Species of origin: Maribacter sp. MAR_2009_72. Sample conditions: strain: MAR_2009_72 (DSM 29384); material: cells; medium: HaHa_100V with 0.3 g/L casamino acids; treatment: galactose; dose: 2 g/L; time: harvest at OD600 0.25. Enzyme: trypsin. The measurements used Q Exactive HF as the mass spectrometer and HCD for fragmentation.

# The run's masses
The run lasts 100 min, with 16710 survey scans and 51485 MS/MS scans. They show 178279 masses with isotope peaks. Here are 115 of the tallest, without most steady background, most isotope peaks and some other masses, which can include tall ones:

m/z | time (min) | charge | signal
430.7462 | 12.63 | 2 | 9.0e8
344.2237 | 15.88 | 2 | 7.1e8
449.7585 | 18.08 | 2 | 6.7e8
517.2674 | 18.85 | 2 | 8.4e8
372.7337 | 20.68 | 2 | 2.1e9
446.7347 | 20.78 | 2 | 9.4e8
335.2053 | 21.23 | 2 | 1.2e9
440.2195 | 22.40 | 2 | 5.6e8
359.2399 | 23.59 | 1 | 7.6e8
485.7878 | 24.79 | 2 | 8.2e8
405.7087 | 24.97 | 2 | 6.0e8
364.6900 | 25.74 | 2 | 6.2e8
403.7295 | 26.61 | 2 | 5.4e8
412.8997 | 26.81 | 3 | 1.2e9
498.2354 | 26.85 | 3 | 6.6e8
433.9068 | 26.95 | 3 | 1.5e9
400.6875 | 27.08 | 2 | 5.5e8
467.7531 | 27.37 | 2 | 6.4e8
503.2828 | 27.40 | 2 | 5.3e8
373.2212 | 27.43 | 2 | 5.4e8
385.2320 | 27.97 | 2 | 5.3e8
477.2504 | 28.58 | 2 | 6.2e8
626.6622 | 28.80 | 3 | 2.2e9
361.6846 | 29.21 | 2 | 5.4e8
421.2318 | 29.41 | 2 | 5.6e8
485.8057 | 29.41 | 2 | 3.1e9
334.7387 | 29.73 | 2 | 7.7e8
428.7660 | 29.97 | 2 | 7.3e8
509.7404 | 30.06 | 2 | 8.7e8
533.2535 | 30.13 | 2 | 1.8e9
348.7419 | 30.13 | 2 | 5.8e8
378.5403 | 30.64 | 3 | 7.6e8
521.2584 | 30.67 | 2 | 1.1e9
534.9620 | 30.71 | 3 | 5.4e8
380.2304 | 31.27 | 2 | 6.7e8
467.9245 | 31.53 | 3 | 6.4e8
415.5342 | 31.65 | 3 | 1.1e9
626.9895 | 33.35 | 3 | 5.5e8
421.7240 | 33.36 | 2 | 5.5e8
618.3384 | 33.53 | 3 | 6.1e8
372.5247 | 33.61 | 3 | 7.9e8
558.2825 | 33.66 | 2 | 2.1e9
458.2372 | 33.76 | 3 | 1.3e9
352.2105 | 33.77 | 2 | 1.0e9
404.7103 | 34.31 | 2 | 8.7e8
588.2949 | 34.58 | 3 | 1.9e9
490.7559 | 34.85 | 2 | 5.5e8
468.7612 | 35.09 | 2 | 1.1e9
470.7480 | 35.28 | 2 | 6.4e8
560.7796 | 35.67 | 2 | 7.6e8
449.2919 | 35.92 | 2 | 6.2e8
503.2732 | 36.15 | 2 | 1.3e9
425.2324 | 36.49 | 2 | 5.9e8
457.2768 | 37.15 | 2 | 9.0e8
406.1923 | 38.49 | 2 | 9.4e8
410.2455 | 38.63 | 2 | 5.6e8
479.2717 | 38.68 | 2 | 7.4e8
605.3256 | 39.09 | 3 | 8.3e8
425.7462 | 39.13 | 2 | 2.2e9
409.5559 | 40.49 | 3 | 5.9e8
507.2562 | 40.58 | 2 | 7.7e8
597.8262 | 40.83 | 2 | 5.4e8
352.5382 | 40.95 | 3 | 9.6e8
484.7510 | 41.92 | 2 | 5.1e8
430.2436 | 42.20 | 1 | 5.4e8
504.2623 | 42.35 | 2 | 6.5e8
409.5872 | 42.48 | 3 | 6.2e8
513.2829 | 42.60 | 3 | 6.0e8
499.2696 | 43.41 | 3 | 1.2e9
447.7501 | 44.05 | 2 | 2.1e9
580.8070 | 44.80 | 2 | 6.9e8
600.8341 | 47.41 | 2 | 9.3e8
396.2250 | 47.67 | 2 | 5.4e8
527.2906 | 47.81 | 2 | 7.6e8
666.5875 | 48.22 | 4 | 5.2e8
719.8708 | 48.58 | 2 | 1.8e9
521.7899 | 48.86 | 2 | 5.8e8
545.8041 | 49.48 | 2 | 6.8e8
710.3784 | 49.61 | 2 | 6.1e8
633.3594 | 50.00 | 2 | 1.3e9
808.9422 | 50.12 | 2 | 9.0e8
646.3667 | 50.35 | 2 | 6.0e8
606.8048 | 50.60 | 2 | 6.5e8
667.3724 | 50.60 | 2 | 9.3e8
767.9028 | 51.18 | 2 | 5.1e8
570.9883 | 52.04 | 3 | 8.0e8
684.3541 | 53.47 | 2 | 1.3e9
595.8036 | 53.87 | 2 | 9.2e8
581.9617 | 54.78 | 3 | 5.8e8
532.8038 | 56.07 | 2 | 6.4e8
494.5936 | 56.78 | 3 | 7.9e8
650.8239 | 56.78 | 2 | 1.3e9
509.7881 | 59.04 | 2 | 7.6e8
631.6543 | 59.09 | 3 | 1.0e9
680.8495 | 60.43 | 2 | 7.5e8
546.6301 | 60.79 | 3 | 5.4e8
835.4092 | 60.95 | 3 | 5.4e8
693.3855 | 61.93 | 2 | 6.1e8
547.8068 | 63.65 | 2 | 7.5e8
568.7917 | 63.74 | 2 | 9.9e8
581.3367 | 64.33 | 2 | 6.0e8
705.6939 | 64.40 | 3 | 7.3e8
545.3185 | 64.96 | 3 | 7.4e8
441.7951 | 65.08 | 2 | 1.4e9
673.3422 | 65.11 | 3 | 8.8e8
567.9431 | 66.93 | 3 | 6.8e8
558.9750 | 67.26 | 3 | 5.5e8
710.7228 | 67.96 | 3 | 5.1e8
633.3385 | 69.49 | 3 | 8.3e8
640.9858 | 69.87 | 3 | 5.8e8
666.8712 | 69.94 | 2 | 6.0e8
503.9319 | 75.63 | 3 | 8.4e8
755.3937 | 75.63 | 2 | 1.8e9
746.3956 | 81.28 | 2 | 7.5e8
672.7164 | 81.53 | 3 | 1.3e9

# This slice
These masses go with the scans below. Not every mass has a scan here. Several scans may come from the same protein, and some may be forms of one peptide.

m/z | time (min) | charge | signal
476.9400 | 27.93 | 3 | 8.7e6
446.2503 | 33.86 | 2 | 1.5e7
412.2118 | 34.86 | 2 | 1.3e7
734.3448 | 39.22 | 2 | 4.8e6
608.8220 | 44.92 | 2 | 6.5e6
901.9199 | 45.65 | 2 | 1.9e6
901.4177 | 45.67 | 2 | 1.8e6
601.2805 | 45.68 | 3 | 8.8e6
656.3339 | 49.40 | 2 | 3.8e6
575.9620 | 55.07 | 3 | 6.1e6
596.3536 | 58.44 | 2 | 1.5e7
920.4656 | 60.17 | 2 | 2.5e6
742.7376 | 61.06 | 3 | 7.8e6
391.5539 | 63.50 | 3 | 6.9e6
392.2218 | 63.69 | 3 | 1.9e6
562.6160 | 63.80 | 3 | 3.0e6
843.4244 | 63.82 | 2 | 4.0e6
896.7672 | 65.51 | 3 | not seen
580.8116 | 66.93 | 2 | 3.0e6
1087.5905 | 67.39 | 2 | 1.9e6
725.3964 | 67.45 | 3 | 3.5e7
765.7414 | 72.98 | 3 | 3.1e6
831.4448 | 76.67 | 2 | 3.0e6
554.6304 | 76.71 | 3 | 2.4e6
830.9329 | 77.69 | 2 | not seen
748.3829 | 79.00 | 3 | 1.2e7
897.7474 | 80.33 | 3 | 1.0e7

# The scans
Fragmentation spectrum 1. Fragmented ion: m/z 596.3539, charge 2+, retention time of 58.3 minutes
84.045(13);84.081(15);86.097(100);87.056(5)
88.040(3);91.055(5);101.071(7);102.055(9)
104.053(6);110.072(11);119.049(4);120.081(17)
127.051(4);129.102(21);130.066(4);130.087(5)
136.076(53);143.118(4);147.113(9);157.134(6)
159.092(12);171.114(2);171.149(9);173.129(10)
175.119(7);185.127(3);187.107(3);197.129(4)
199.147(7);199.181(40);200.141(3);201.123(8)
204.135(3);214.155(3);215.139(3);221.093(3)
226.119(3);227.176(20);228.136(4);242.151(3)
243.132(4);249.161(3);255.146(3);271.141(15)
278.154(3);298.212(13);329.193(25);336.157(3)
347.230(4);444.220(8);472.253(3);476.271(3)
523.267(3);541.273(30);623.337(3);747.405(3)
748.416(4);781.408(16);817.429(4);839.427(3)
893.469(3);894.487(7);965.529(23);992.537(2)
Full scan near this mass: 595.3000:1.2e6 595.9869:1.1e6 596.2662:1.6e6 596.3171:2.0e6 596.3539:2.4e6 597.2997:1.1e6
Ions assigned: 147.113 = y1+ +K | 347.230 = y3+ +SL | 476.271 = y4+ +E | 623.337 = y5+ +F | 781.408 = y7+ +GT | 894.487 = y8+ +I | 965.529 = y9+ +A | 227.176 = b2+ +II | 298.212 = b3+ +A | 129.102 = y1-H2O+ | 130.087 = y1-NH3+ | 199.181 = a2+ | 143.118 = internal IG-CO | 157.134 = internal IA-CO | 171.114 = internal IG | 173.129 = internal SL-CO | 185.127 = internal IA | 201.123 = internal SL | 242.151 = internal AIG | 84.045 = immonium E-H2O | 84.081 = immonium K-NH3 | 86.097 = immonium L/I | 102.055 = immonium E | 120.081 = immonium F
Sequence: IIAIGTFESLK (high)

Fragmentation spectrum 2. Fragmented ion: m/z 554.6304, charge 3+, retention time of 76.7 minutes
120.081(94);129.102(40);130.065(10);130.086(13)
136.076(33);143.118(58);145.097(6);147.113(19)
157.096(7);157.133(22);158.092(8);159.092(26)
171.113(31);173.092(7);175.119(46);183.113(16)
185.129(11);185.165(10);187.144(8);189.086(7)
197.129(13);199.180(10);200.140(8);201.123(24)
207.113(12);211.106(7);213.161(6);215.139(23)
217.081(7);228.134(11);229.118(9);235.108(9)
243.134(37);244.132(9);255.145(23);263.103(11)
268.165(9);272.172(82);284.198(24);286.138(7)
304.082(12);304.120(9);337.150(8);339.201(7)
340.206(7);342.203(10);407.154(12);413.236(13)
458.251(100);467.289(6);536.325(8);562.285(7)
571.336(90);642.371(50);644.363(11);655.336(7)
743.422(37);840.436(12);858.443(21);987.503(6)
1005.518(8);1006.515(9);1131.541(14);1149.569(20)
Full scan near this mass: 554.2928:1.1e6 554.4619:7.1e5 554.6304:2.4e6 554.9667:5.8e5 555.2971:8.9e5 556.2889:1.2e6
Ions assigned: 175.119 = y1+ +R | 272.172 = y2+ +P | 458.251 = y3+ +W | 571.336 = y4+ +L | 642.371 = y5+ +A | 743.422 = y6+ +T | 858.443 = y7+ +D | 1005.518 = y8+ +F | 1149.569 = y10+ +GS | 171.113 = b2+ +GL | 284.198 = b3+ +I | 413.236 = b4+ +E | 158.092 = y1-NH3+ | 255.145 = y2-NH3+ | 840.436 = y7-H2O+ | 987.503 = y8-H2O+ | 143.118 = a2+ | 129.102 = internal VG-CO | 145.097 = internal TA-CO | 157.096 = internal VG | 157.133 = internal AL-CO | 173.092 = internal TA | 185.129 = internal AL | 189.086 = internal DT-CO | 201.123 = internal EV-CO | 207.113 = internal SF-CO | 211.106 = internal EV-H2O | 215.139 = internal IE-CO | 217.081 = internal DT | 229.118 = internal EV | 235.108 = internal SF | 243.134 = internal IE | 263.103 = internal FD | 286.138 = internal EVG | 342.203 = internal IEV | 407.154 = internal GSFD | 120.081 = immonium F | 159.092 = immonium W | 1006.515 = y8+ 13C
Sequence: GLIEVGSFDTALWPR via the M+1 peak (high)

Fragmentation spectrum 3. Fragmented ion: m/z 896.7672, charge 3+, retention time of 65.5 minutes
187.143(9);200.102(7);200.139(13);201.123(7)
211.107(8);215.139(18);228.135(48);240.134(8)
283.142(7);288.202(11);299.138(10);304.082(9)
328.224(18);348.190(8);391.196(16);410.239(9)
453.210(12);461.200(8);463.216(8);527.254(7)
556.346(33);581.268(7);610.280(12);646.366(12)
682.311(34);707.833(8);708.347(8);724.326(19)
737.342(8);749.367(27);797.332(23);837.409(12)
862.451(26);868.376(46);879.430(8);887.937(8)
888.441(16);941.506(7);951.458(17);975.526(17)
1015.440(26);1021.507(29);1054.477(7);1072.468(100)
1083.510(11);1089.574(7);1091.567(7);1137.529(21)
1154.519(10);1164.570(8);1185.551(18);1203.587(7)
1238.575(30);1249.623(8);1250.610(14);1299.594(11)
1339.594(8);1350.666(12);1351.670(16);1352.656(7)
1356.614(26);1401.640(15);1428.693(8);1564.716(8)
Ions assigned: 453.210 = y3+ +YDR | 581.268 = y4+ +Q | 682.311 = y5+ +T | 797.332 = y6+ +D | 868.376 = y7+ +A | 1015.440 = y8+ +F | 1072.468 = y9+ +G | 1185.551 = y10+ +L | 1299.594 = y11+ +N | 1356.614 = y12+ +G | 749.367 = b6+ | 862.451 = b7+ +L | 975.526 = b8+ +L | 1089.574 = b9+ +N | 1339.594 = y12-NH3+ | 240.134 = b2-H2O+ | 200.139 = internal LN-CO | 228.135 = internal LN
Sequence: KEFMNVLLNNQGNLGFADTQYDR via the M+1 peak (medium) / KEFMNVLLNN(deam)QGNLGFADTQYDR (very low)
Either deamidation, or the instrument picked a heavier isotope.

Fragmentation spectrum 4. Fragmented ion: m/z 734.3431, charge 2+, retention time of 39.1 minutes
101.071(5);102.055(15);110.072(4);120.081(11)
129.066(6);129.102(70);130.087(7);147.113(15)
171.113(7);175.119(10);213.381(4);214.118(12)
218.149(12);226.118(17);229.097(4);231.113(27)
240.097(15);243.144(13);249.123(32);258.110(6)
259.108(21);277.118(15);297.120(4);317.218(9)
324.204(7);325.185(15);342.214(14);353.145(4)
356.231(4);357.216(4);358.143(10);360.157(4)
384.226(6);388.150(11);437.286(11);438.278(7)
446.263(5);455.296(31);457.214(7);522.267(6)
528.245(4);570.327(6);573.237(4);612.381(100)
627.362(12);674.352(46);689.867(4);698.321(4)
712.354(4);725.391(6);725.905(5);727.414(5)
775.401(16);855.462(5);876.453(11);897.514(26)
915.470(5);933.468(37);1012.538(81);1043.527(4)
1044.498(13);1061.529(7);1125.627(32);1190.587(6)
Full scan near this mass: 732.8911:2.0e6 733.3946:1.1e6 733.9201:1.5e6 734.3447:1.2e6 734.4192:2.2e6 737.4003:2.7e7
Ions assigned: 147.113 = y1+ +K | 218.149 = y2+ +A | 317.218 = y3+ +V | 446.263 = y4+ +E | 674.352 = y6+ +PM | 775.401 = y7+ +T | 876.453 = y8+ +T | 933.468 = y9+ +G | 1061.529 = y10+ +Q | 277.118 = b2+ +EF | 129.102 = y1-H2O+ | 130.087 = y1-NH3+ | 1043.527 = y10-H2O+ | 1044.498 = y10-NH3+ | 522.267 = y10-H2O++ | 259.108 = b2-H2O+ | 388.150 = b3-H2O+ | 102.055 = a1+ | 249.123 = a2+ | 358.143 = internal PME | 360.157 = internal MEV | 457.214 = internal PMEV | 528.245 = internal PMEVA | 101.071 = immonium Q | 120.081 = immonium F
Sequence: EFEQGTTPMEVAK via the M+1 peak (high)

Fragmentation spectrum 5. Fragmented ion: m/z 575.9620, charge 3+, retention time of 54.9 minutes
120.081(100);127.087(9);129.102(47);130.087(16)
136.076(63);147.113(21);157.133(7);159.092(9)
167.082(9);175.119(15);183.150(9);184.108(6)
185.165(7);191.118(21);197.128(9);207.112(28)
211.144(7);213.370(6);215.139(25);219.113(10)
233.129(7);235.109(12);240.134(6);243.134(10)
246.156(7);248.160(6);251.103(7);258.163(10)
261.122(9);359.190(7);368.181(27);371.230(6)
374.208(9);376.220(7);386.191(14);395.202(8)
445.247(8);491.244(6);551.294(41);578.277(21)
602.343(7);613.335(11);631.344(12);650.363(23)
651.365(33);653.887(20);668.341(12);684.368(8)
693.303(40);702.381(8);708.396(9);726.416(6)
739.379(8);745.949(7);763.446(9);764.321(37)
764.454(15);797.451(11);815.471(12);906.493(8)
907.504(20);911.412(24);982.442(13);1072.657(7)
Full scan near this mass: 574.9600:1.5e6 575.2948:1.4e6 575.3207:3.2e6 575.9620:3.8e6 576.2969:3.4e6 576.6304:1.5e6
Ions assigned: 147.113 = y1+ +K | 248.160 = y2+ +T | 376.220 = y3+ +Q | 491.244 = y4+ +D | 578.277 = y5+ +S | 693.303 = y6+ +D | 911.412 = y8+ +FA | 982.442 = y9+ +A | 371.230 = b3+ +EKL | 631.344 = b5+ +PY | 815.471 = b7+ +LA | 129.102 = y1-H2O+ | 130.087 = y1-NH3+ | 359.190 = y3-NH3+ | 240.134 = b2-H2O+ | 613.335 = b5-H2O+ | 726.416 = b6-H2O+ | 797.451 = b7-H2O+ | 374.208 = internal LPY | 445.247 = internal PYLA | 120.081 = immonium F | 136.076 = immonium Y
Sequence: EKLPYLAFADSDQTK (high)

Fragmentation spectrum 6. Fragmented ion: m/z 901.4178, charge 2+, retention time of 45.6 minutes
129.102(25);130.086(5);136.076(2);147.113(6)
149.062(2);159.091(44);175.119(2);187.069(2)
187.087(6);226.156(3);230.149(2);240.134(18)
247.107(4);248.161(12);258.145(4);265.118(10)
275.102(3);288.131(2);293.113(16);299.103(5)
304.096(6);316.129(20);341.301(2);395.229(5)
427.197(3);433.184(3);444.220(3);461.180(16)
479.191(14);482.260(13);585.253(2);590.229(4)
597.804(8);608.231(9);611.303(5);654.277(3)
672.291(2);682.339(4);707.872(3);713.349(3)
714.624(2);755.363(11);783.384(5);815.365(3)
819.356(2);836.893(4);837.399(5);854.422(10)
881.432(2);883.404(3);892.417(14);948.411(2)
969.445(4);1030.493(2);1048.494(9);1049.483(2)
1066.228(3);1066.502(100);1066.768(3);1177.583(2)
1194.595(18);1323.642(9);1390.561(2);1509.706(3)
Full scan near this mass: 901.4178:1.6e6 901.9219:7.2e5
Ions assigned: 147.113 = y1+ +K | 248.161 = y2+ +T | 395.229 = y3+ +F | 482.260 = y4+ +S | 611.303 = y5+ +E | 682.339 = y6+ +A | 783.384 = y7+ +T | 854.422 = y8+ +A | 969.445 = y9+ +D | 1066.502 = y10+ +P | 1194.595 = y11+ +K | 597.804 = y11++ | 1323.642 = y12+ +E | 1509.706 = y13+ +W | 755.363 = y13++ | 836.893 = y14++ +Y | 293.113 = b2+ +EY | 479.191 = b3+ +W | 608.231 = b4+ +E | 948.411 = b7+ +KPD | 129.102 = y1-H2O+ | 130.086 = y1-NH3+ | 230.149 = y2-H2O+ | 837.399 = y8-NH3+ | 1048.494 = y10-H2O+ | 1049.483 = y10-NH3+ | 1177.583 = y11-NH3+ | 275.102 = b2-H2O+ | 461.180 = b3-H2O+ | 590.229 = b4-H2O+ | 815.365 = b6-H2O+ | 1390.561 = b12-NH3+ | 819.356 = b14-H2O++ | 265.118 = a2+ | 892.417 = prec-H2O++ | 187.069 = internal DA | 226.156 = internal KP | 240.134 = internal EK-H2O | 258.145 = internal EK | 288.131 = internal WE-CO | 316.129 = internal WE | 444.220 = internal WEK | 585.253 = internal PDATAE | 136.076 = immonium Y | 159.091 = immonium W
Sequence: EYWEKPDATAESFTK (high)

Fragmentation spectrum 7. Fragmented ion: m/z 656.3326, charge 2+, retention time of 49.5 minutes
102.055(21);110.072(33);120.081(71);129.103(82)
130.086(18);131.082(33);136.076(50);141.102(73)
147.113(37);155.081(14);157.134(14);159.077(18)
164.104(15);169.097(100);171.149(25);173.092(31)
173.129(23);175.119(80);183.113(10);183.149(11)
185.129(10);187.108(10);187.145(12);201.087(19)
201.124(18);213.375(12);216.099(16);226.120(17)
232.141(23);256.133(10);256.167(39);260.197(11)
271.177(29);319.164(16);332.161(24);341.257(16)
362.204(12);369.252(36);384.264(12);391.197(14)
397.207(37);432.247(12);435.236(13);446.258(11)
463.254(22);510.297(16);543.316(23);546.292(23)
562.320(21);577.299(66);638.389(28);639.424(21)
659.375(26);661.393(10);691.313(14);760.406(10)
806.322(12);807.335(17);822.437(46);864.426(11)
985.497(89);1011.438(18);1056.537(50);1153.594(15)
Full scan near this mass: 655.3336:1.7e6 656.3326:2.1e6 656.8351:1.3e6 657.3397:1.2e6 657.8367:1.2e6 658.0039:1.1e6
Ions assigned: 147.113 = y1+ +K | 319.164 = y3+ +GD | 432.247 = y4+ +L | 546.292 = y5+ +N | 659.375 = y6+ +L | 822.437 = y7+ +Y | 985.497 = y8+ +Y | 1056.537 = y9+ +A | 1153.594 = y10+ +P | 577.299 = y10++ | 159.077 = b2+ +SA | 256.133 = b3+ +P | 129.103 = y1-H2O+ | 130.086 = y1-NH3+ | 131.082 = a2+ | 332.161 = internal PAY | 391.197 = internal YLN | 136.076 = immonium Y
Sequence: SAPAYYLNLGDK (high)

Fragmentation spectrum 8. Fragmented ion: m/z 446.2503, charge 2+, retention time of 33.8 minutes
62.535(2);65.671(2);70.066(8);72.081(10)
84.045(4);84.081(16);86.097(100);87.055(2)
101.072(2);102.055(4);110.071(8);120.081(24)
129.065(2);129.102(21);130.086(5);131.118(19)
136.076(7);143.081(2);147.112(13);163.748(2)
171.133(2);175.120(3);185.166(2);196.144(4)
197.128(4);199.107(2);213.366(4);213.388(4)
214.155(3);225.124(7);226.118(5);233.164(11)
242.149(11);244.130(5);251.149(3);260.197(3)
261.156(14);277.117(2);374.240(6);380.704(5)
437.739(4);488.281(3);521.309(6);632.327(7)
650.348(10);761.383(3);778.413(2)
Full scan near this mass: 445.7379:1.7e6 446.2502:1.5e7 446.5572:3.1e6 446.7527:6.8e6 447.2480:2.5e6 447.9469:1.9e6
Ions assigned: 147.112 = y1+ +K | 261.156 = y2+ +N | 374.240 = y3+ +L | 521.309 = y4+ +F | 650.348 = y5+ +E | 778.413 = y6+ +Q | 242.149 = b2+ +LQ | 129.102 = y1-H2O+ | 130.086 = y1-NH3+ | 244.130 = y2-NH3+ | 761.383 = y6-NH3+ | 380.704 = y6-H2O++ | 225.124 = b2-NH3+ | 214.155 = a2+ | 437.739 = prec-NH3++ | 277.117 = internal EF | 84.045 = immonium E-H2O | 84.081 = immonium K-NH3 | 86.097 = immonium L/I | 87.055 = immonium N | 101.072 = immonium Q | 102.055 = immonium E | 120.081 = immonium F
Sequence: LQEFLNK (high)

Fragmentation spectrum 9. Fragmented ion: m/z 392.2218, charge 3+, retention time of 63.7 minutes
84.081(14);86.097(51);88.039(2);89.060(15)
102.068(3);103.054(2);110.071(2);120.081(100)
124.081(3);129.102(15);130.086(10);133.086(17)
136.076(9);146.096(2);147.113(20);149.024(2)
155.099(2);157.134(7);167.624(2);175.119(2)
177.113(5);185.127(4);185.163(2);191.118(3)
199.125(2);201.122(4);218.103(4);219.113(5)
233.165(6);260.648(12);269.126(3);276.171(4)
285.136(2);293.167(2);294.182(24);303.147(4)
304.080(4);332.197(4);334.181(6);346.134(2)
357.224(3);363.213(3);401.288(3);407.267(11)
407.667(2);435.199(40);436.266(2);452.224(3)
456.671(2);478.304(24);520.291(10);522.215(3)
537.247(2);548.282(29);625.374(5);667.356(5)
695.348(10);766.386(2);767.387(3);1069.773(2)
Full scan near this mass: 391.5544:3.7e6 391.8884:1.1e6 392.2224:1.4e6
Ions assigned: 147.113 = y1+ +K | 294.182 = y2+ +F | 407.267 = y3+ +L | 478.304 = y4+ +A | 625.374 = y5+ +F | 435.199 = b3+ +YRD | 218.103 = b3++ | 548.282 = b4+ +I | 695.348 = b5+ +F | 766.386 = b6+ +A | 129.102 = y1-H2O+ | 130.086 = y1-NH3+ | 276.171 = y2-H2O+ | 303.147 = b2-NH3+ | 520.291 = a4+ | 667.356 = a5+ | 157.134 = internal AL-CO | 185.127 = internal AL | 191.118 = internal FA-CO | 219.113 = internal FA | 332.197 = internal IFA | 84.081 = immonium K-NH3 | 86.097 = immonium L/I | 88.039 = immonium D | 120.081 = immonium F | 136.076 = immonium Y | 767.387 = b6+ 13C
Sequence: YRDIFALFK via the M+2 peak (high)

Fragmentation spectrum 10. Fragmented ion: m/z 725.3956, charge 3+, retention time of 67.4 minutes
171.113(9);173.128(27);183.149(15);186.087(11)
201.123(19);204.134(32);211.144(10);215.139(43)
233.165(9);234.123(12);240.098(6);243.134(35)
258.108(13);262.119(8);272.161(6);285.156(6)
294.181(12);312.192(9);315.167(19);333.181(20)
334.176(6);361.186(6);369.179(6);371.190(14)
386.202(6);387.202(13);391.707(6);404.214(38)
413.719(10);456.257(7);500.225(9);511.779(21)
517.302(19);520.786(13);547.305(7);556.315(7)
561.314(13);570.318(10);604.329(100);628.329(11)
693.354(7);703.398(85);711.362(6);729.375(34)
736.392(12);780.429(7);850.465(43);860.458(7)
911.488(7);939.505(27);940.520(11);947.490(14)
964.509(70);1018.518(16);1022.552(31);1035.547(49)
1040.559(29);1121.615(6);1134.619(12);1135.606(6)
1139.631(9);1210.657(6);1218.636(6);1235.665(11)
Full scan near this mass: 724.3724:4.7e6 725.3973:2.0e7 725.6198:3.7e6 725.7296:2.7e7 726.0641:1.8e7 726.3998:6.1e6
Ions assigned: 204.134 = y2+ +GK | 333.181 = y3+ +E | 404.214 = y4+ +A | 517.302 = y5+ +L | 604.329 = y6+ +S | 703.398 = y7+ +V | 850.465 = y8+ +F | 964.509 = y9+ +N | 1035.547 = y10+ +A | 1134.619 = y11+ +V | 1235.665 = y12+ +T | 243.134 = b2+ +LE | 371.190 = b3+ +Q | 628.329 = b5+ +EK | 729.375 = b6+ +T | 413.719 = b7++ +P | 939.505 = b8+ +I | 1040.559 = b9+ +T | 520.786 = b9++ | 1139.631 = b10+ +V | 570.318 = b10++ | 1210.657 = b11+ +A | 736.392 = b13++ +NF | 315.167 = y3-H2O+ | 386.202 = y4-H2O+ | 947.490 = y9-NH3+ | 1018.518 = y10-NH3+ | 1218.636 = y12-NH3+ | 711.362 = b6-H2O+ | 1022.552 = b9-H2O+ | 511.779 = b9-H2O++ | 1121.615 = b10-H2O+ | 561.314 = b10-H2O++ | 215.139 = a2+ | 171.113 = internal VA | 173.128 = internal TV-CO | 183.149 = internal PI-CO | 186.087 = internal AN | 201.123 = internal TV | 211.144 = internal PI | 234.123 = internal NF-CO | 240.098 = internal EQ-H2O | 258.108 = internal EQ | 262.119 = internal NF | 272.161 = internal TVA | 285.156 = internal VAN | 294.181 = internal TPI-H2O | 312.192 = internal TPI | 334.176 = internal FVS | 361.186 = internal NFV
Sequence: LEQEKTPITVANFVSLAEGK (high)

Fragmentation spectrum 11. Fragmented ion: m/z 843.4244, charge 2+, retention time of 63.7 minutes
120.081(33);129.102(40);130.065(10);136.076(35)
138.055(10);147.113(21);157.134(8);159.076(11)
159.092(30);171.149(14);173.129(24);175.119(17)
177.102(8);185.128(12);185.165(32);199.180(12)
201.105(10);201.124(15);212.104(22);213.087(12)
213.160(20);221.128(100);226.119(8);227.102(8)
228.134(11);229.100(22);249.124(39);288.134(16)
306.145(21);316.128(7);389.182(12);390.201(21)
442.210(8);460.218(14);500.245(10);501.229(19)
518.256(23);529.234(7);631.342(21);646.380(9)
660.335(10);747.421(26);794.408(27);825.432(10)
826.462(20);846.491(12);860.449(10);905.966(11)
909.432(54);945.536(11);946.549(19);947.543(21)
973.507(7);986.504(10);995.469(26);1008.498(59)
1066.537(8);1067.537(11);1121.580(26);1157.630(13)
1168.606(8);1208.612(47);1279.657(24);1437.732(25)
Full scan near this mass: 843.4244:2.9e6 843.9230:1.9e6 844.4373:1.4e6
Ions assigned: 147.113 = y1+ +K | 390.201 = y3+ +NE | 518.256 = y4+ +Q | 631.342 = y5+ +I | 794.408 = y6+ +Y | 909.432 = y7+ +D | 1008.498 = y8+ +V | 1121.580 = y9+ +L | 1208.612 = y10+ +S | 1279.657 = y11+ +A | 1437.732 = y13+ +GT | 249.124 = b2+ +TF | 306.145 = b3+ +G | 1168.606 = b11+ | 129.102 = y1-H2O+ | 500.245 = y4-H2O+ | 501.229 = y4-NH3+ | 288.134 = b3-H2O+ | 389.182 = b4-H2O+ | 460.218 = b5-H2O+ | 660.335 = b7-H2O+ | 221.128 = a2+ | 159.076 = internal GT | 173.129 = internal SL-CO | 201.124 = internal SL | 120.081 = immonium F | 136.076 = immonium Y
Sequence: TFGTASLVDYIQNEK (high)
Probably co-isolated: LVFTSVKPMNDTSYTVTGDLTIK/3 at m/z 844.11, with 213.160 = b2+ | 646.380 = y6+ | 747.421 = y7+ | 846.491 = y8+ | 947.543 = y9+

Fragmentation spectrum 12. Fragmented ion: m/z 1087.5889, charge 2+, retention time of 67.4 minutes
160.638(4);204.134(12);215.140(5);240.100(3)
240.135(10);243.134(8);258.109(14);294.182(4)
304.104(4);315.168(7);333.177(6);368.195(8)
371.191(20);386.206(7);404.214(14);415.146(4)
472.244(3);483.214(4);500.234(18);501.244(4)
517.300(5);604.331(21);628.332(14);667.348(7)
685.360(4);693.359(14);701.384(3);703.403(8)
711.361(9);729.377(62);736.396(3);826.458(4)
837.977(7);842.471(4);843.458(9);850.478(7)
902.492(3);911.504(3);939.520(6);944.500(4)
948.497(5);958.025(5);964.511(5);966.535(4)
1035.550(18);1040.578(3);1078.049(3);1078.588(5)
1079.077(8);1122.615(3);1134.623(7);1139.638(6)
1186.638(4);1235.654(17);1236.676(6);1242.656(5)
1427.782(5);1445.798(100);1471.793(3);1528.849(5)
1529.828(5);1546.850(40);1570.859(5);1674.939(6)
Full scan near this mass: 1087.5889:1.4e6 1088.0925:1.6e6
The same neutral mass as scan 10, in a different charge state and at about the same time. The peaks in common include scan 10's y5+, y6+, y7+, y8+, y9+, y10+, y11+ and y12+.
Ions assigned: 204.134 = y2+ +GK | 333.177 = y3+ +E | 404.214 = y4+ +A | 517.300 = y5+ +L | 604.331 = y6+ +S | 703.403 = y7+ +V | 850.478 = y8+ +F | 964.511 = y9+ +N | 1035.550 = y10+ +A | 1134.623 = y11+ +V | 1235.654 = y12+ +T | 1445.798 = y14+ +PI | 1546.850 = y15+ +T | 1674.939 = y16+ +K | 837.977 = y16++ | 902.492 = y17++ +E | 966.535 = y18++ +Q | 243.134 = b2+ +LE | 371.191 = b3+ +Q | 500.234 = b4+ +E | 628.332 = b5+ +K | 729.377 = b6+ +T | 939.520 = b8+ +PI | 1040.578 = b9+ +T | 1139.638 = b10+ +V | 1471.793 = b13+ +ANF | 736.396 = b13++ | 1570.859 = b14+ +V | 315.168 = y3-H2O+ | 386.206 = y4-H2O+ | 1427.782 = y14-H2O+ | 1528.849 = y15-H2O+ | 1529.828 = y15-NH3+ | 958.025 = y18-NH3++ | 483.214 = b4-NH3+ | 711.361 = b6-H2O+ | 1122.615 = b10-NH3+ | 215.140 = a2+ | 472.244 = a4+ | 701.384 = a6+ | 1078.588 = prec-H2O++ | 1079.077 = prec-NH3++ | 240.100 = internal EQ-H2O | 258.109 = internal EQ
Sequence: LEQEKTPITVANFVSLAEGK (high)

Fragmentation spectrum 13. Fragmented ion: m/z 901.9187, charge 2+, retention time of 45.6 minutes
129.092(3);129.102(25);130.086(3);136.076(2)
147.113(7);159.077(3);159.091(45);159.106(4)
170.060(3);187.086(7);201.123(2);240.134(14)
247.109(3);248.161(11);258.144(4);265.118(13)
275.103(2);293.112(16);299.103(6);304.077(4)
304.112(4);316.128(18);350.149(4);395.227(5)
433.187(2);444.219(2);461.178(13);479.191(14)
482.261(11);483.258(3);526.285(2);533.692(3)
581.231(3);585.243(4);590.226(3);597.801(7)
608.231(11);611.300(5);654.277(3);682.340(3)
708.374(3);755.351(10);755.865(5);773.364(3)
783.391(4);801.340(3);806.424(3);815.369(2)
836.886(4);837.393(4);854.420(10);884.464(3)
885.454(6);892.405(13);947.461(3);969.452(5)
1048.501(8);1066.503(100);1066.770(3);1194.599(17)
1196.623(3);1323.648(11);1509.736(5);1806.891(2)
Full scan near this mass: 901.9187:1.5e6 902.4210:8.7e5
Ions assigned: 147.113 = y1+ +K | 248.161 = y2+ +T | 395.227 = y3+ +F | 482.261 = y4+ +S | 611.300 = y5+ +E | 682.340 = y6+ +A | 783.391 = y7+ +T | 854.420 = y8+ +A | 969.452 = y9+ +D | 1066.503 = y10+ +P | 1194.599 = y11+ +K | 597.801 = y11++ | 1323.648 = y12+ +E | 1509.736 = y13+ +W | 836.886 = y14++ +Y | 293.112 = b2+ +EY | 479.191 = b3+ +W | 608.231 = b4+ +E | 129.102 = y1-H2O+ | 130.086 = y1-NH3+ | 837.393 = y8-NH3+ | 1048.501 = y10-H2O+ | 275.103 = b2-H2O+ | 461.178 = b3-H2O+ | 590.226 = b4-H2O+ | 815.369 = b6-H2O+ | 265.118 = a2+ | 892.405 = prec-H2O++ | 240.134 = internal EK-H2O | 258.144 = internal EK | 316.128 = internal WE | 350.149 = internal YW | 136.076 = immonium Y | 159.091 = immonium W
Sequence: EYWEKPDATAESFTK via the M+1 peak (high)

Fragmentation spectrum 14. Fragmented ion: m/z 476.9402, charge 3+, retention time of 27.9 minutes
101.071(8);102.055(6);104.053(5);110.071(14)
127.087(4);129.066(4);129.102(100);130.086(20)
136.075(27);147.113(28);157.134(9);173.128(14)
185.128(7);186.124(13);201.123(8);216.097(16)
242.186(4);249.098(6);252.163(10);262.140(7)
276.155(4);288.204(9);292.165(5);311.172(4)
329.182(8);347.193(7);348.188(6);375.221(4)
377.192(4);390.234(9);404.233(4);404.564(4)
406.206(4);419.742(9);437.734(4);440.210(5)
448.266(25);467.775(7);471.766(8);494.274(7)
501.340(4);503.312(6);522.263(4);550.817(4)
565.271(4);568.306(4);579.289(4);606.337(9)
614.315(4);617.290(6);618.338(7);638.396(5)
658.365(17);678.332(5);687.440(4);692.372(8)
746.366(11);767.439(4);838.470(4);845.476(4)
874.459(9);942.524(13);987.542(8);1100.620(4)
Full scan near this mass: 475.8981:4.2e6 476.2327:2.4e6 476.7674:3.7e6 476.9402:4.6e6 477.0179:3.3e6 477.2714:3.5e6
Ions assigned: 147.113 = y1+ +K | 276.155 = y2+ +E | 347.193 = y3+ +A | 746.366 = y7+ | 874.459 = y8+ +K | 437.734 = y8++ | 987.542 = y9+ +L | 494.274 = y9++ | 1100.620 = y10+ +I | 550.817 = y10++ | 658.365 = y12++ +SQ | 201.123 = b2+ +IS | 329.182 = b3+ +Q | 129.102 = y1-H2O+ | 130.086 = y1-NH3+ | 614.315 = y6-NH3+ | 606.337 = y11-NH3++ | 311.172 = b3-H2O+ | 173.128 = a2+ | 101.071 = immonium Q | 102.055 = immonium E
Sequence: ISQILKDQGVAEK (high)

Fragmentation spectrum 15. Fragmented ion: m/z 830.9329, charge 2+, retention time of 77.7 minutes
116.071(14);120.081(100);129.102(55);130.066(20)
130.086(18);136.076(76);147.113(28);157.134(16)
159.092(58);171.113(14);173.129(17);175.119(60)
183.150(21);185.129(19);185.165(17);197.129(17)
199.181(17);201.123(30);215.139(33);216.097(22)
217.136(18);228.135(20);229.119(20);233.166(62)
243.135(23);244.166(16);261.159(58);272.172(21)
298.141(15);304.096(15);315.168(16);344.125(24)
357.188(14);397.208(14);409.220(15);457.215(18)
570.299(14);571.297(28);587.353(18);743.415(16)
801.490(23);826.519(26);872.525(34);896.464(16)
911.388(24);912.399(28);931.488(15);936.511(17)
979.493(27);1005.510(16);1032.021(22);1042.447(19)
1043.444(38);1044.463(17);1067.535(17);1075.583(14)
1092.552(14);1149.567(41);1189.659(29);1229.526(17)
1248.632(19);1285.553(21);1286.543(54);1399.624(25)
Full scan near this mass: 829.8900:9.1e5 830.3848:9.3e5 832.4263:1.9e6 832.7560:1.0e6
Ions assigned: 175.119 = y1+ +R | 272.172 = y2+ +P | 743.415 = y6+ | 1005.510 = y8+ +FD | 1092.552 = y9+ +S | 1149.567 = y10+ +G | 1248.632 = y11+ +V | 171.113 = b2+ +GL | 120.081 = immonium F | 159.092 = immonium W
Sequence: GLIEVGSFDTALWPR (fairly high)

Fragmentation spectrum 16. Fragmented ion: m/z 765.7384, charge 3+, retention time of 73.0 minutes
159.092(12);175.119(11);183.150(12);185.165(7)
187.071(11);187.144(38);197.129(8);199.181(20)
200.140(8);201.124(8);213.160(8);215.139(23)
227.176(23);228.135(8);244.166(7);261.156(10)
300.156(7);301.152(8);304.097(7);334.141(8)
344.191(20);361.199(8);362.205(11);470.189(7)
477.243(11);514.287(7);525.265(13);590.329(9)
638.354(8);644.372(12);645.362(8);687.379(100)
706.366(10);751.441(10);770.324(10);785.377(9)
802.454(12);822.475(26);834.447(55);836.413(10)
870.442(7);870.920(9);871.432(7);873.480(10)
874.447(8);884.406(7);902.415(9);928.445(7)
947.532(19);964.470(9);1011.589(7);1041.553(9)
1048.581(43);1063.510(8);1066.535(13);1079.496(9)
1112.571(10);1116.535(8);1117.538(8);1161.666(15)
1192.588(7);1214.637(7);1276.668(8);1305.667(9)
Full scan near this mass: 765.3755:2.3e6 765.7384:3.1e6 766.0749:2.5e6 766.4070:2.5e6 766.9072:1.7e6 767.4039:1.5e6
Ions assigned: 175.119 = y1+ +R | 477.243 = y4+ +SNT | 590.329 = y5+ +L | 687.379 = y6+ +P | 344.191 = y6++ | 834.447 = y7+ +F | 947.532 = y8+ +L | 1048.581 = y9+ +T | 1161.666 = y10+ +I | 215.139 = b2+ +TI | 514.287 = b5+ +EGL | 1063.510 = b10+ | 197.129 = b2-H2O+ | 1116.535 = b11-H2O+ | 187.144 = a2+ | 187.071 = internal EG | 201.124 = internal LS | 228.135 = internal GLG | 300.156 = internal IEG | 362.205 = internal TLF | 1117.538 = b11-H2O+ 13C
Sequence: TIEGLGYSNQAITLFPLSNTR (high)
Probably co-isolated: ILILDGAMGTMLQR/2 at m/z 766.42, with 227.176 = b2+ | 836.413 = y7+ | 964.470 = y9+ | 1079.496 = y10+ | 1192.588 = y11+ | 1305.667 = y12+

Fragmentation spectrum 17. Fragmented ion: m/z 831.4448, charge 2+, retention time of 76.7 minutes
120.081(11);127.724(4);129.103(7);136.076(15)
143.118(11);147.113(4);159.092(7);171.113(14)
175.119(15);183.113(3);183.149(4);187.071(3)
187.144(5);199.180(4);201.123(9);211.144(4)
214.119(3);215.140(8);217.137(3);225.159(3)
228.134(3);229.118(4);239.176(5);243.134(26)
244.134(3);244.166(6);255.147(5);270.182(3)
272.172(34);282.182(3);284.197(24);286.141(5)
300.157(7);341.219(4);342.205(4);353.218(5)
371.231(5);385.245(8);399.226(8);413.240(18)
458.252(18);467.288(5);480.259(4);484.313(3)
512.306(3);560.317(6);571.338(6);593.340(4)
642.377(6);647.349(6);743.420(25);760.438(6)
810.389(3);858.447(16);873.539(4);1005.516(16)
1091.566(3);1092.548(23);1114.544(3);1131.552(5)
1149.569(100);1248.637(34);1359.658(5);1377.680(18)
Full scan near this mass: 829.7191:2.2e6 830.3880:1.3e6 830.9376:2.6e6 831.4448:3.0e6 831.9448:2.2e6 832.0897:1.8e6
Ions assigned: 175.119 = y1+ +R | 272.172 = y2+ +P | 458.252 = y3+ +W | 571.338 = y4+ +L | 642.377 = y5+ +A | 743.420 = y6+ +T | 858.447 = y7+ +D | 1005.516 = y8+ +F | 1092.548 = y9+ +S | 1149.569 = y10+ +G | 1248.637 = y11+ +V | 1377.680 = y12+ +E | 171.113 = b2+ +GL | 284.197 = b3+ +I | 413.240 = b4+ +E | 512.306 = b5+ +V | 255.147 = y2-NH3+ | 1131.552 = y10-H2O+ | 1359.658 = y12-H2O+ | 143.118 = a2+ | 385.245 = a4+ | 484.313 = a5+ | 201.123 = internal EV-CO | 215.140 = internal IE-CO | 229.118 = internal EV | 243.134 = internal IE | 286.141 = internal EVG | 342.205 = internal IEV | 399.226 = internal IEVG | 120.081 = immonium F | 159.092 = immonium W
Sequence: GLIEVGSFDTALWPR via the M+1 peak (high)

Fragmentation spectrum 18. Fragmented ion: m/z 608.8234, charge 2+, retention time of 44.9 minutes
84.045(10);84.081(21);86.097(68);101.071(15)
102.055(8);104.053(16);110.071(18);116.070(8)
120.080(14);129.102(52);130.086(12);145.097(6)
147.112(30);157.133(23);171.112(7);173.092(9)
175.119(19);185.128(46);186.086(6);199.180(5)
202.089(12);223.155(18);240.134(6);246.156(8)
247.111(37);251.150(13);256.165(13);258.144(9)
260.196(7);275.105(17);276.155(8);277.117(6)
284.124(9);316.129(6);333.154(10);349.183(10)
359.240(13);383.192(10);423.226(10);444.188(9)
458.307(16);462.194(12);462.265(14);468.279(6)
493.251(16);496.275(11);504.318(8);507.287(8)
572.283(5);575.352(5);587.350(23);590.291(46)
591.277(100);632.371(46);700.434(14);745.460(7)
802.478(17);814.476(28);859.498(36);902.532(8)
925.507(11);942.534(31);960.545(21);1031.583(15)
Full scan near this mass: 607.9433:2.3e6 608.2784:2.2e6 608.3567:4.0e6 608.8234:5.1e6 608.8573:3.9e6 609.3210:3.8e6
Ions assigned: 175.119 = y1+ +R | 246.156 = y2+ +A | 359.240 = y3+ +L | 458.307 = y4+ +V | 587.350 = y5+ +E | 700.434 = y6+ +L | 814.476 = y7+ +N | 942.534 = y8+ +Q | 275.105 = b2+ +ME(me) | 925.507 = y8-NH3+ | 247.111 = a2+ | 84.045 = immonium E-H2O | 86.097 = immonium L/I | 101.071 = immonium Q | 102.055 = immonium E | 104.053 = immonium M
Sequence: ME(me)QNLEVLAR (fairly high)

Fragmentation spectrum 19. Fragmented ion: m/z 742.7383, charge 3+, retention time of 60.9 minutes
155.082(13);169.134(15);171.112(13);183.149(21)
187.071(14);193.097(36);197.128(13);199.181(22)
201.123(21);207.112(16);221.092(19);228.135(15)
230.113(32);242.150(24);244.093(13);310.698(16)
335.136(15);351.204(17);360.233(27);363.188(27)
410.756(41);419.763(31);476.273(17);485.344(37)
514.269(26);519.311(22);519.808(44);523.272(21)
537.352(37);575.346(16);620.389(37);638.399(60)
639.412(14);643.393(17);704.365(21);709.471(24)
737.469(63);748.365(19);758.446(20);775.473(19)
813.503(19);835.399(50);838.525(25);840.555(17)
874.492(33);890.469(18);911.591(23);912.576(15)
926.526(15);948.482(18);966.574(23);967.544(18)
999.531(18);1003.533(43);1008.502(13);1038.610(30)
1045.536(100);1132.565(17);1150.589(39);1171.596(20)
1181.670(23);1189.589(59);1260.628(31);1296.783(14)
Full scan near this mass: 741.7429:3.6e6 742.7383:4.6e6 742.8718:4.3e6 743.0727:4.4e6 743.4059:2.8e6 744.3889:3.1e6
Ions assigned: 351.204 = y3+ +GFK | 514.269 = y4+ +Y | 748.365 = y6+ +SF | 835.399 = y7+ +S | 948.482 = y8+ +L | 1045.536 = y9+ +P | 523.272 = y9++ | 1132.565 = y10+ +S | 1189.589 = y11+ +G | 1260.628 = y12+ +A | 537.352 = b5+ | 638.399 = b6+ +T | 737.469 = b7+ +V | 419.763 = b8++ +T | 966.574 = b9+ +Q | 519.311 = b10++ +A | 1181.670 = b12+ +GS | 620.389 = b6-H2O+ | 310.698 = b6-H2O++ | 360.233 = b7-H2O++ | 410.756 = b8-H2O++ | 709.471 = a7+ | 169.134 = internal VP-CO | 193.097 = internal YG-CO | 197.128 = internal VP | 201.123 = internal TV | 221.092 = internal YG | 230.113 = internal TQ
Sequence: RVPALTVTQAGSPLSSFYGFK (high)

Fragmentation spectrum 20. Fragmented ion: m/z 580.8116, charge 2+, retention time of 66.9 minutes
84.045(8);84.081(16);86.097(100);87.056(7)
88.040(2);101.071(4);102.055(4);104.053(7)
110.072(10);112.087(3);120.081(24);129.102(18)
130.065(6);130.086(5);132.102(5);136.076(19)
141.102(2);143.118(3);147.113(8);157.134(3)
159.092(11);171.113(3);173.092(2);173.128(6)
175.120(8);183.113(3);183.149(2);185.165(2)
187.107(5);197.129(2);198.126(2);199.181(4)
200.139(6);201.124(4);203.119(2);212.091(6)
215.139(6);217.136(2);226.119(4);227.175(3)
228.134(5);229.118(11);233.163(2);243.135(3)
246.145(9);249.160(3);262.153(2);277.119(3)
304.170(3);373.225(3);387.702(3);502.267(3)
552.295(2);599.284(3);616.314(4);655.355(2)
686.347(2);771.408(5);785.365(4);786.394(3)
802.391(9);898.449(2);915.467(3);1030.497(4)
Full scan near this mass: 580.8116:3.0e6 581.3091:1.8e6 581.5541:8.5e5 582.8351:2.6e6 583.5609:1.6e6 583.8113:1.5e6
Ions assigned: 132.102 = y1+ +L | 246.145 = y2+ +N | 373.225 = b3+ +KML | 502.267 = b4+ +E | 616.314 = b5+ +N | 802.391 = b6+ +W | 915.467 = b7+ +L | 228.134 = y2-H2O+ | 229.118 = y2-NH3+ | 599.284 = b5-NH3+ | 785.365 = b6-NH3+ | 898.449 = b7-NH3+ | 215.139 = internal LE-CO | 243.135 = internal LE | 84.045 = immonium E-H2O | 84.081 = immonium K-NH3 | 86.097 = immonium L/I | 87.056 = immonium N | 102.055 = immonium E | 104.053 = immonium M | 159.092 = immonium W
Sequence: KMLENWLNL (high)

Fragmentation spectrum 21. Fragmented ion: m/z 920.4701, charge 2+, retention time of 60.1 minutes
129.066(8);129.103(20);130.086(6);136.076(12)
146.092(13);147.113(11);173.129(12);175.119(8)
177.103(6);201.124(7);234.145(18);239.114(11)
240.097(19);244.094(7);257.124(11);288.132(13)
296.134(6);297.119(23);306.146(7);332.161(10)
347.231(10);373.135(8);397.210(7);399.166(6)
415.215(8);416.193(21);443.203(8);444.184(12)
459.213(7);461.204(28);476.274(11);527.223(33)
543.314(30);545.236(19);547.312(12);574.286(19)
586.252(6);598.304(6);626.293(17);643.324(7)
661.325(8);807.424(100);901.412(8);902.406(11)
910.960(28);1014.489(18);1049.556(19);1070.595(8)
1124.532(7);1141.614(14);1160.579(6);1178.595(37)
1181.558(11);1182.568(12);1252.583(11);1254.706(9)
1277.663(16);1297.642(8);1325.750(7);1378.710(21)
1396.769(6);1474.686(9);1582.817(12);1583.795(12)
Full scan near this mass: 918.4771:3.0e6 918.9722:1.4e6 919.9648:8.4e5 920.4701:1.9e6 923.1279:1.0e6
Ions assigned: 147.113 = y1+ +K | 234.145 = y2+ +S | 347.231 = y3+ +I | 476.274 = y4+ +E | 547.312 = y5+ +A | 807.424 = y7+ +PY | 1049.556 = y9+ +EI | 1178.595 = y10+ +E | 1277.663 = y11+ +V | 1378.710 = y12+ +T | 1582.817 = y14+ +GF | 257.124 = b2+ +QQ | 661.325 = b6+ | 129.103 = y1-H2O+ | 130.086 = y1-NH3+ | 1160.579 = y10-H2O+ | 239.114 = b2-H2O+ | 240.097 = b2-NH3+ | 296.134 = b3-H2O+ | 297.119 = b3-NH3+ | 443.203 = b4-H2O+ | 444.184 = b4-NH3+ | 545.236 = b5-NH3+ | 643.324 = b6-H2O+ | 901.412 = b8-H2O+ | 902.406 = b8-NH3+ | 1014.489 = b9-H2O+ | 1474.686 = b13-H2O+ | 910.960 = prec-H2O++ | 173.129 = internal TV-CO | 201.124 = internal TV | 288.132 = internal GFT-H2O | 306.146 = internal GFT | 332.161 = internal PYA | 459.213 = internal TVEE | 461.204 = internal PYAE | 574.286 = internal PYAEI | 136.076 = immonium Y
Sequence: QQGFTVEEIPYAEISK via the M+1 peak (high)

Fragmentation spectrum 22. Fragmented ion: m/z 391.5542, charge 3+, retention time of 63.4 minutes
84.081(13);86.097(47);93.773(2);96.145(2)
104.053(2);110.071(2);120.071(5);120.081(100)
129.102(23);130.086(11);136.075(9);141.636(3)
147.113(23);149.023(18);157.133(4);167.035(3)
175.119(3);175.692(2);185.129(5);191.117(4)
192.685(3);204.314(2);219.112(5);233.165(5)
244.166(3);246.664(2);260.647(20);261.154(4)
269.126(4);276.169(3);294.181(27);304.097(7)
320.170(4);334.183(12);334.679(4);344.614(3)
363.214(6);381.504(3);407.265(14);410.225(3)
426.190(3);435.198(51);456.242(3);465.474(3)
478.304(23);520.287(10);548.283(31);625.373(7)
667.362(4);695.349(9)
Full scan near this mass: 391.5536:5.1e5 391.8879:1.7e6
Ions assigned: 147.113 = y1+ +K | 294.181 = y2+ +F | 407.265 = y3+ +L | 478.304 = y4+ +A | 625.373 = y5+ +F | 320.170 = b2+ +YR | 435.198 = b3+ +D | 548.283 = b4+ +I | 695.349 = b5+ +F | 129.102 = y1-H2O+ | 130.086 = y1-NH3+ | 276.169 = y2-H2O+ | 520.287 = a4+ | 157.133 = internal AL-CO | 185.129 = internal AL | 191.117 = internal FA-CO | 219.112 = internal FA | 84.081 = immonium K-NH3 | 86.097 = immonium L/I | 120.081 = immonium F | 136.075 = immonium Y
Sequence: YRDIFALFK (high)

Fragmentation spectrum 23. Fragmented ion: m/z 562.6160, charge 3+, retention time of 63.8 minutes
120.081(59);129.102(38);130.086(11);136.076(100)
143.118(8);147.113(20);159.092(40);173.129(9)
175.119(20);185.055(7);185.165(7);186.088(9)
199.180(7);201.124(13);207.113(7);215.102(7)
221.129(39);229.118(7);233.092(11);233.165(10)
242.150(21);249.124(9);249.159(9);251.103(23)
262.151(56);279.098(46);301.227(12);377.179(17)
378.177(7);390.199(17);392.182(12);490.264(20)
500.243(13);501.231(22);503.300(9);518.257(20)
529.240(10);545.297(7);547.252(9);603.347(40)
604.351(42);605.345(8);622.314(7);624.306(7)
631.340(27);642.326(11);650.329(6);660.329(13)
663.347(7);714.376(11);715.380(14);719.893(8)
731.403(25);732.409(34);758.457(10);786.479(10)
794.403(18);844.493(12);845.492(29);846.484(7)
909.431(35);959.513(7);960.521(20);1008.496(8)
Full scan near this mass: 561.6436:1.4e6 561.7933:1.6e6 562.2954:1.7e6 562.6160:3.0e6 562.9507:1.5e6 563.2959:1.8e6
Same neutral mass as scan 11, in a different charge state and at about the same time. The peaks in common include that scan's b2+, y1+, y3+, y4+, y5+, y6+, y7+ and y8+.
Ions assigned: 147.113 = y1+ +K | 390.199 = y3+ +NE | 518.257 = y4+ +Q | 631.340 = y5+ +I | 794.403 = y6+ +Y | 909.431 = y7+ +D | 1008.496 = y8+ +V | 249.124 = b2+ +TF | 129.102 = y1-H2O+ | 130.086 = y1-NH3+ | 500.243 = y4-H2O+ | 501.231 = y4-NH3+ | 547.252 = b6-H2O+ | 660.329 = b7-H2O+ | 221.129 = a2+ | 377.179 = internal FGTA | 392.182 = internal DYI | 120.081 = immonium F | 136.076 = immonium Y
Sequence: TFGTASLVDYIQNEK (high)

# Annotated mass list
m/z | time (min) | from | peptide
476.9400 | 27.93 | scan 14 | ISQILKDQGVAEK
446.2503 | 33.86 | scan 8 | LQEFLNK
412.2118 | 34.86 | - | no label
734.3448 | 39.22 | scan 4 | EFEQGTTPMEVAK via the M+1 peak
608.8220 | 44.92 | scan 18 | ME(me)QNLEVLAR
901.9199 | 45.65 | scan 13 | EYWEKPDATAESFTK via the M+1 peak
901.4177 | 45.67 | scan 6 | EYWEKPDATAESFTK
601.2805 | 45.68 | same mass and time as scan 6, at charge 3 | EYWEKPDATAESFTK
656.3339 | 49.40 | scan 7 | SAPAYYLNLGDK
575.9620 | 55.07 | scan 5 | EKLPYLAFADSDQTK
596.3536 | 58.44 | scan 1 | IIAIGTFESLK
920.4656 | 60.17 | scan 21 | QQGFTVEEIPYAEISK via the M+1 peak
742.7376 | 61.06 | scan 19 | RVPALTVTQAGSPLSSFYGFK
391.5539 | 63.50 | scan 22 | YRDIFALFK
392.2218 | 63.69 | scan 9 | YRDIFALFK via the M+2 peak
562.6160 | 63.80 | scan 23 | TFGTASLVDYIQNEK
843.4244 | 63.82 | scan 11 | TFGTASLVDYIQNEK
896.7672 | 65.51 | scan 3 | KEFMNVLLNNQGNLGFADTQYDR via the M+1 peak (uncertain)
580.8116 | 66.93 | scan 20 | KMLENWLNL
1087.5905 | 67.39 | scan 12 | LEQEKTPITVANFVSLAEGK
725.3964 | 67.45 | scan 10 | LEQEKTPITVANFVSLAEGK
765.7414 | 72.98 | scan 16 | TIEGLGYSNQAITLFPLSNTR
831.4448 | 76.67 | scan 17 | GLIEVGSFDTALWPR via the M+1 peak
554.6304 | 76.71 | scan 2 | GLIEVGSFDTALWPR via the M+1 peak
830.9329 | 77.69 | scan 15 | GLIEVGSFDTALWPR
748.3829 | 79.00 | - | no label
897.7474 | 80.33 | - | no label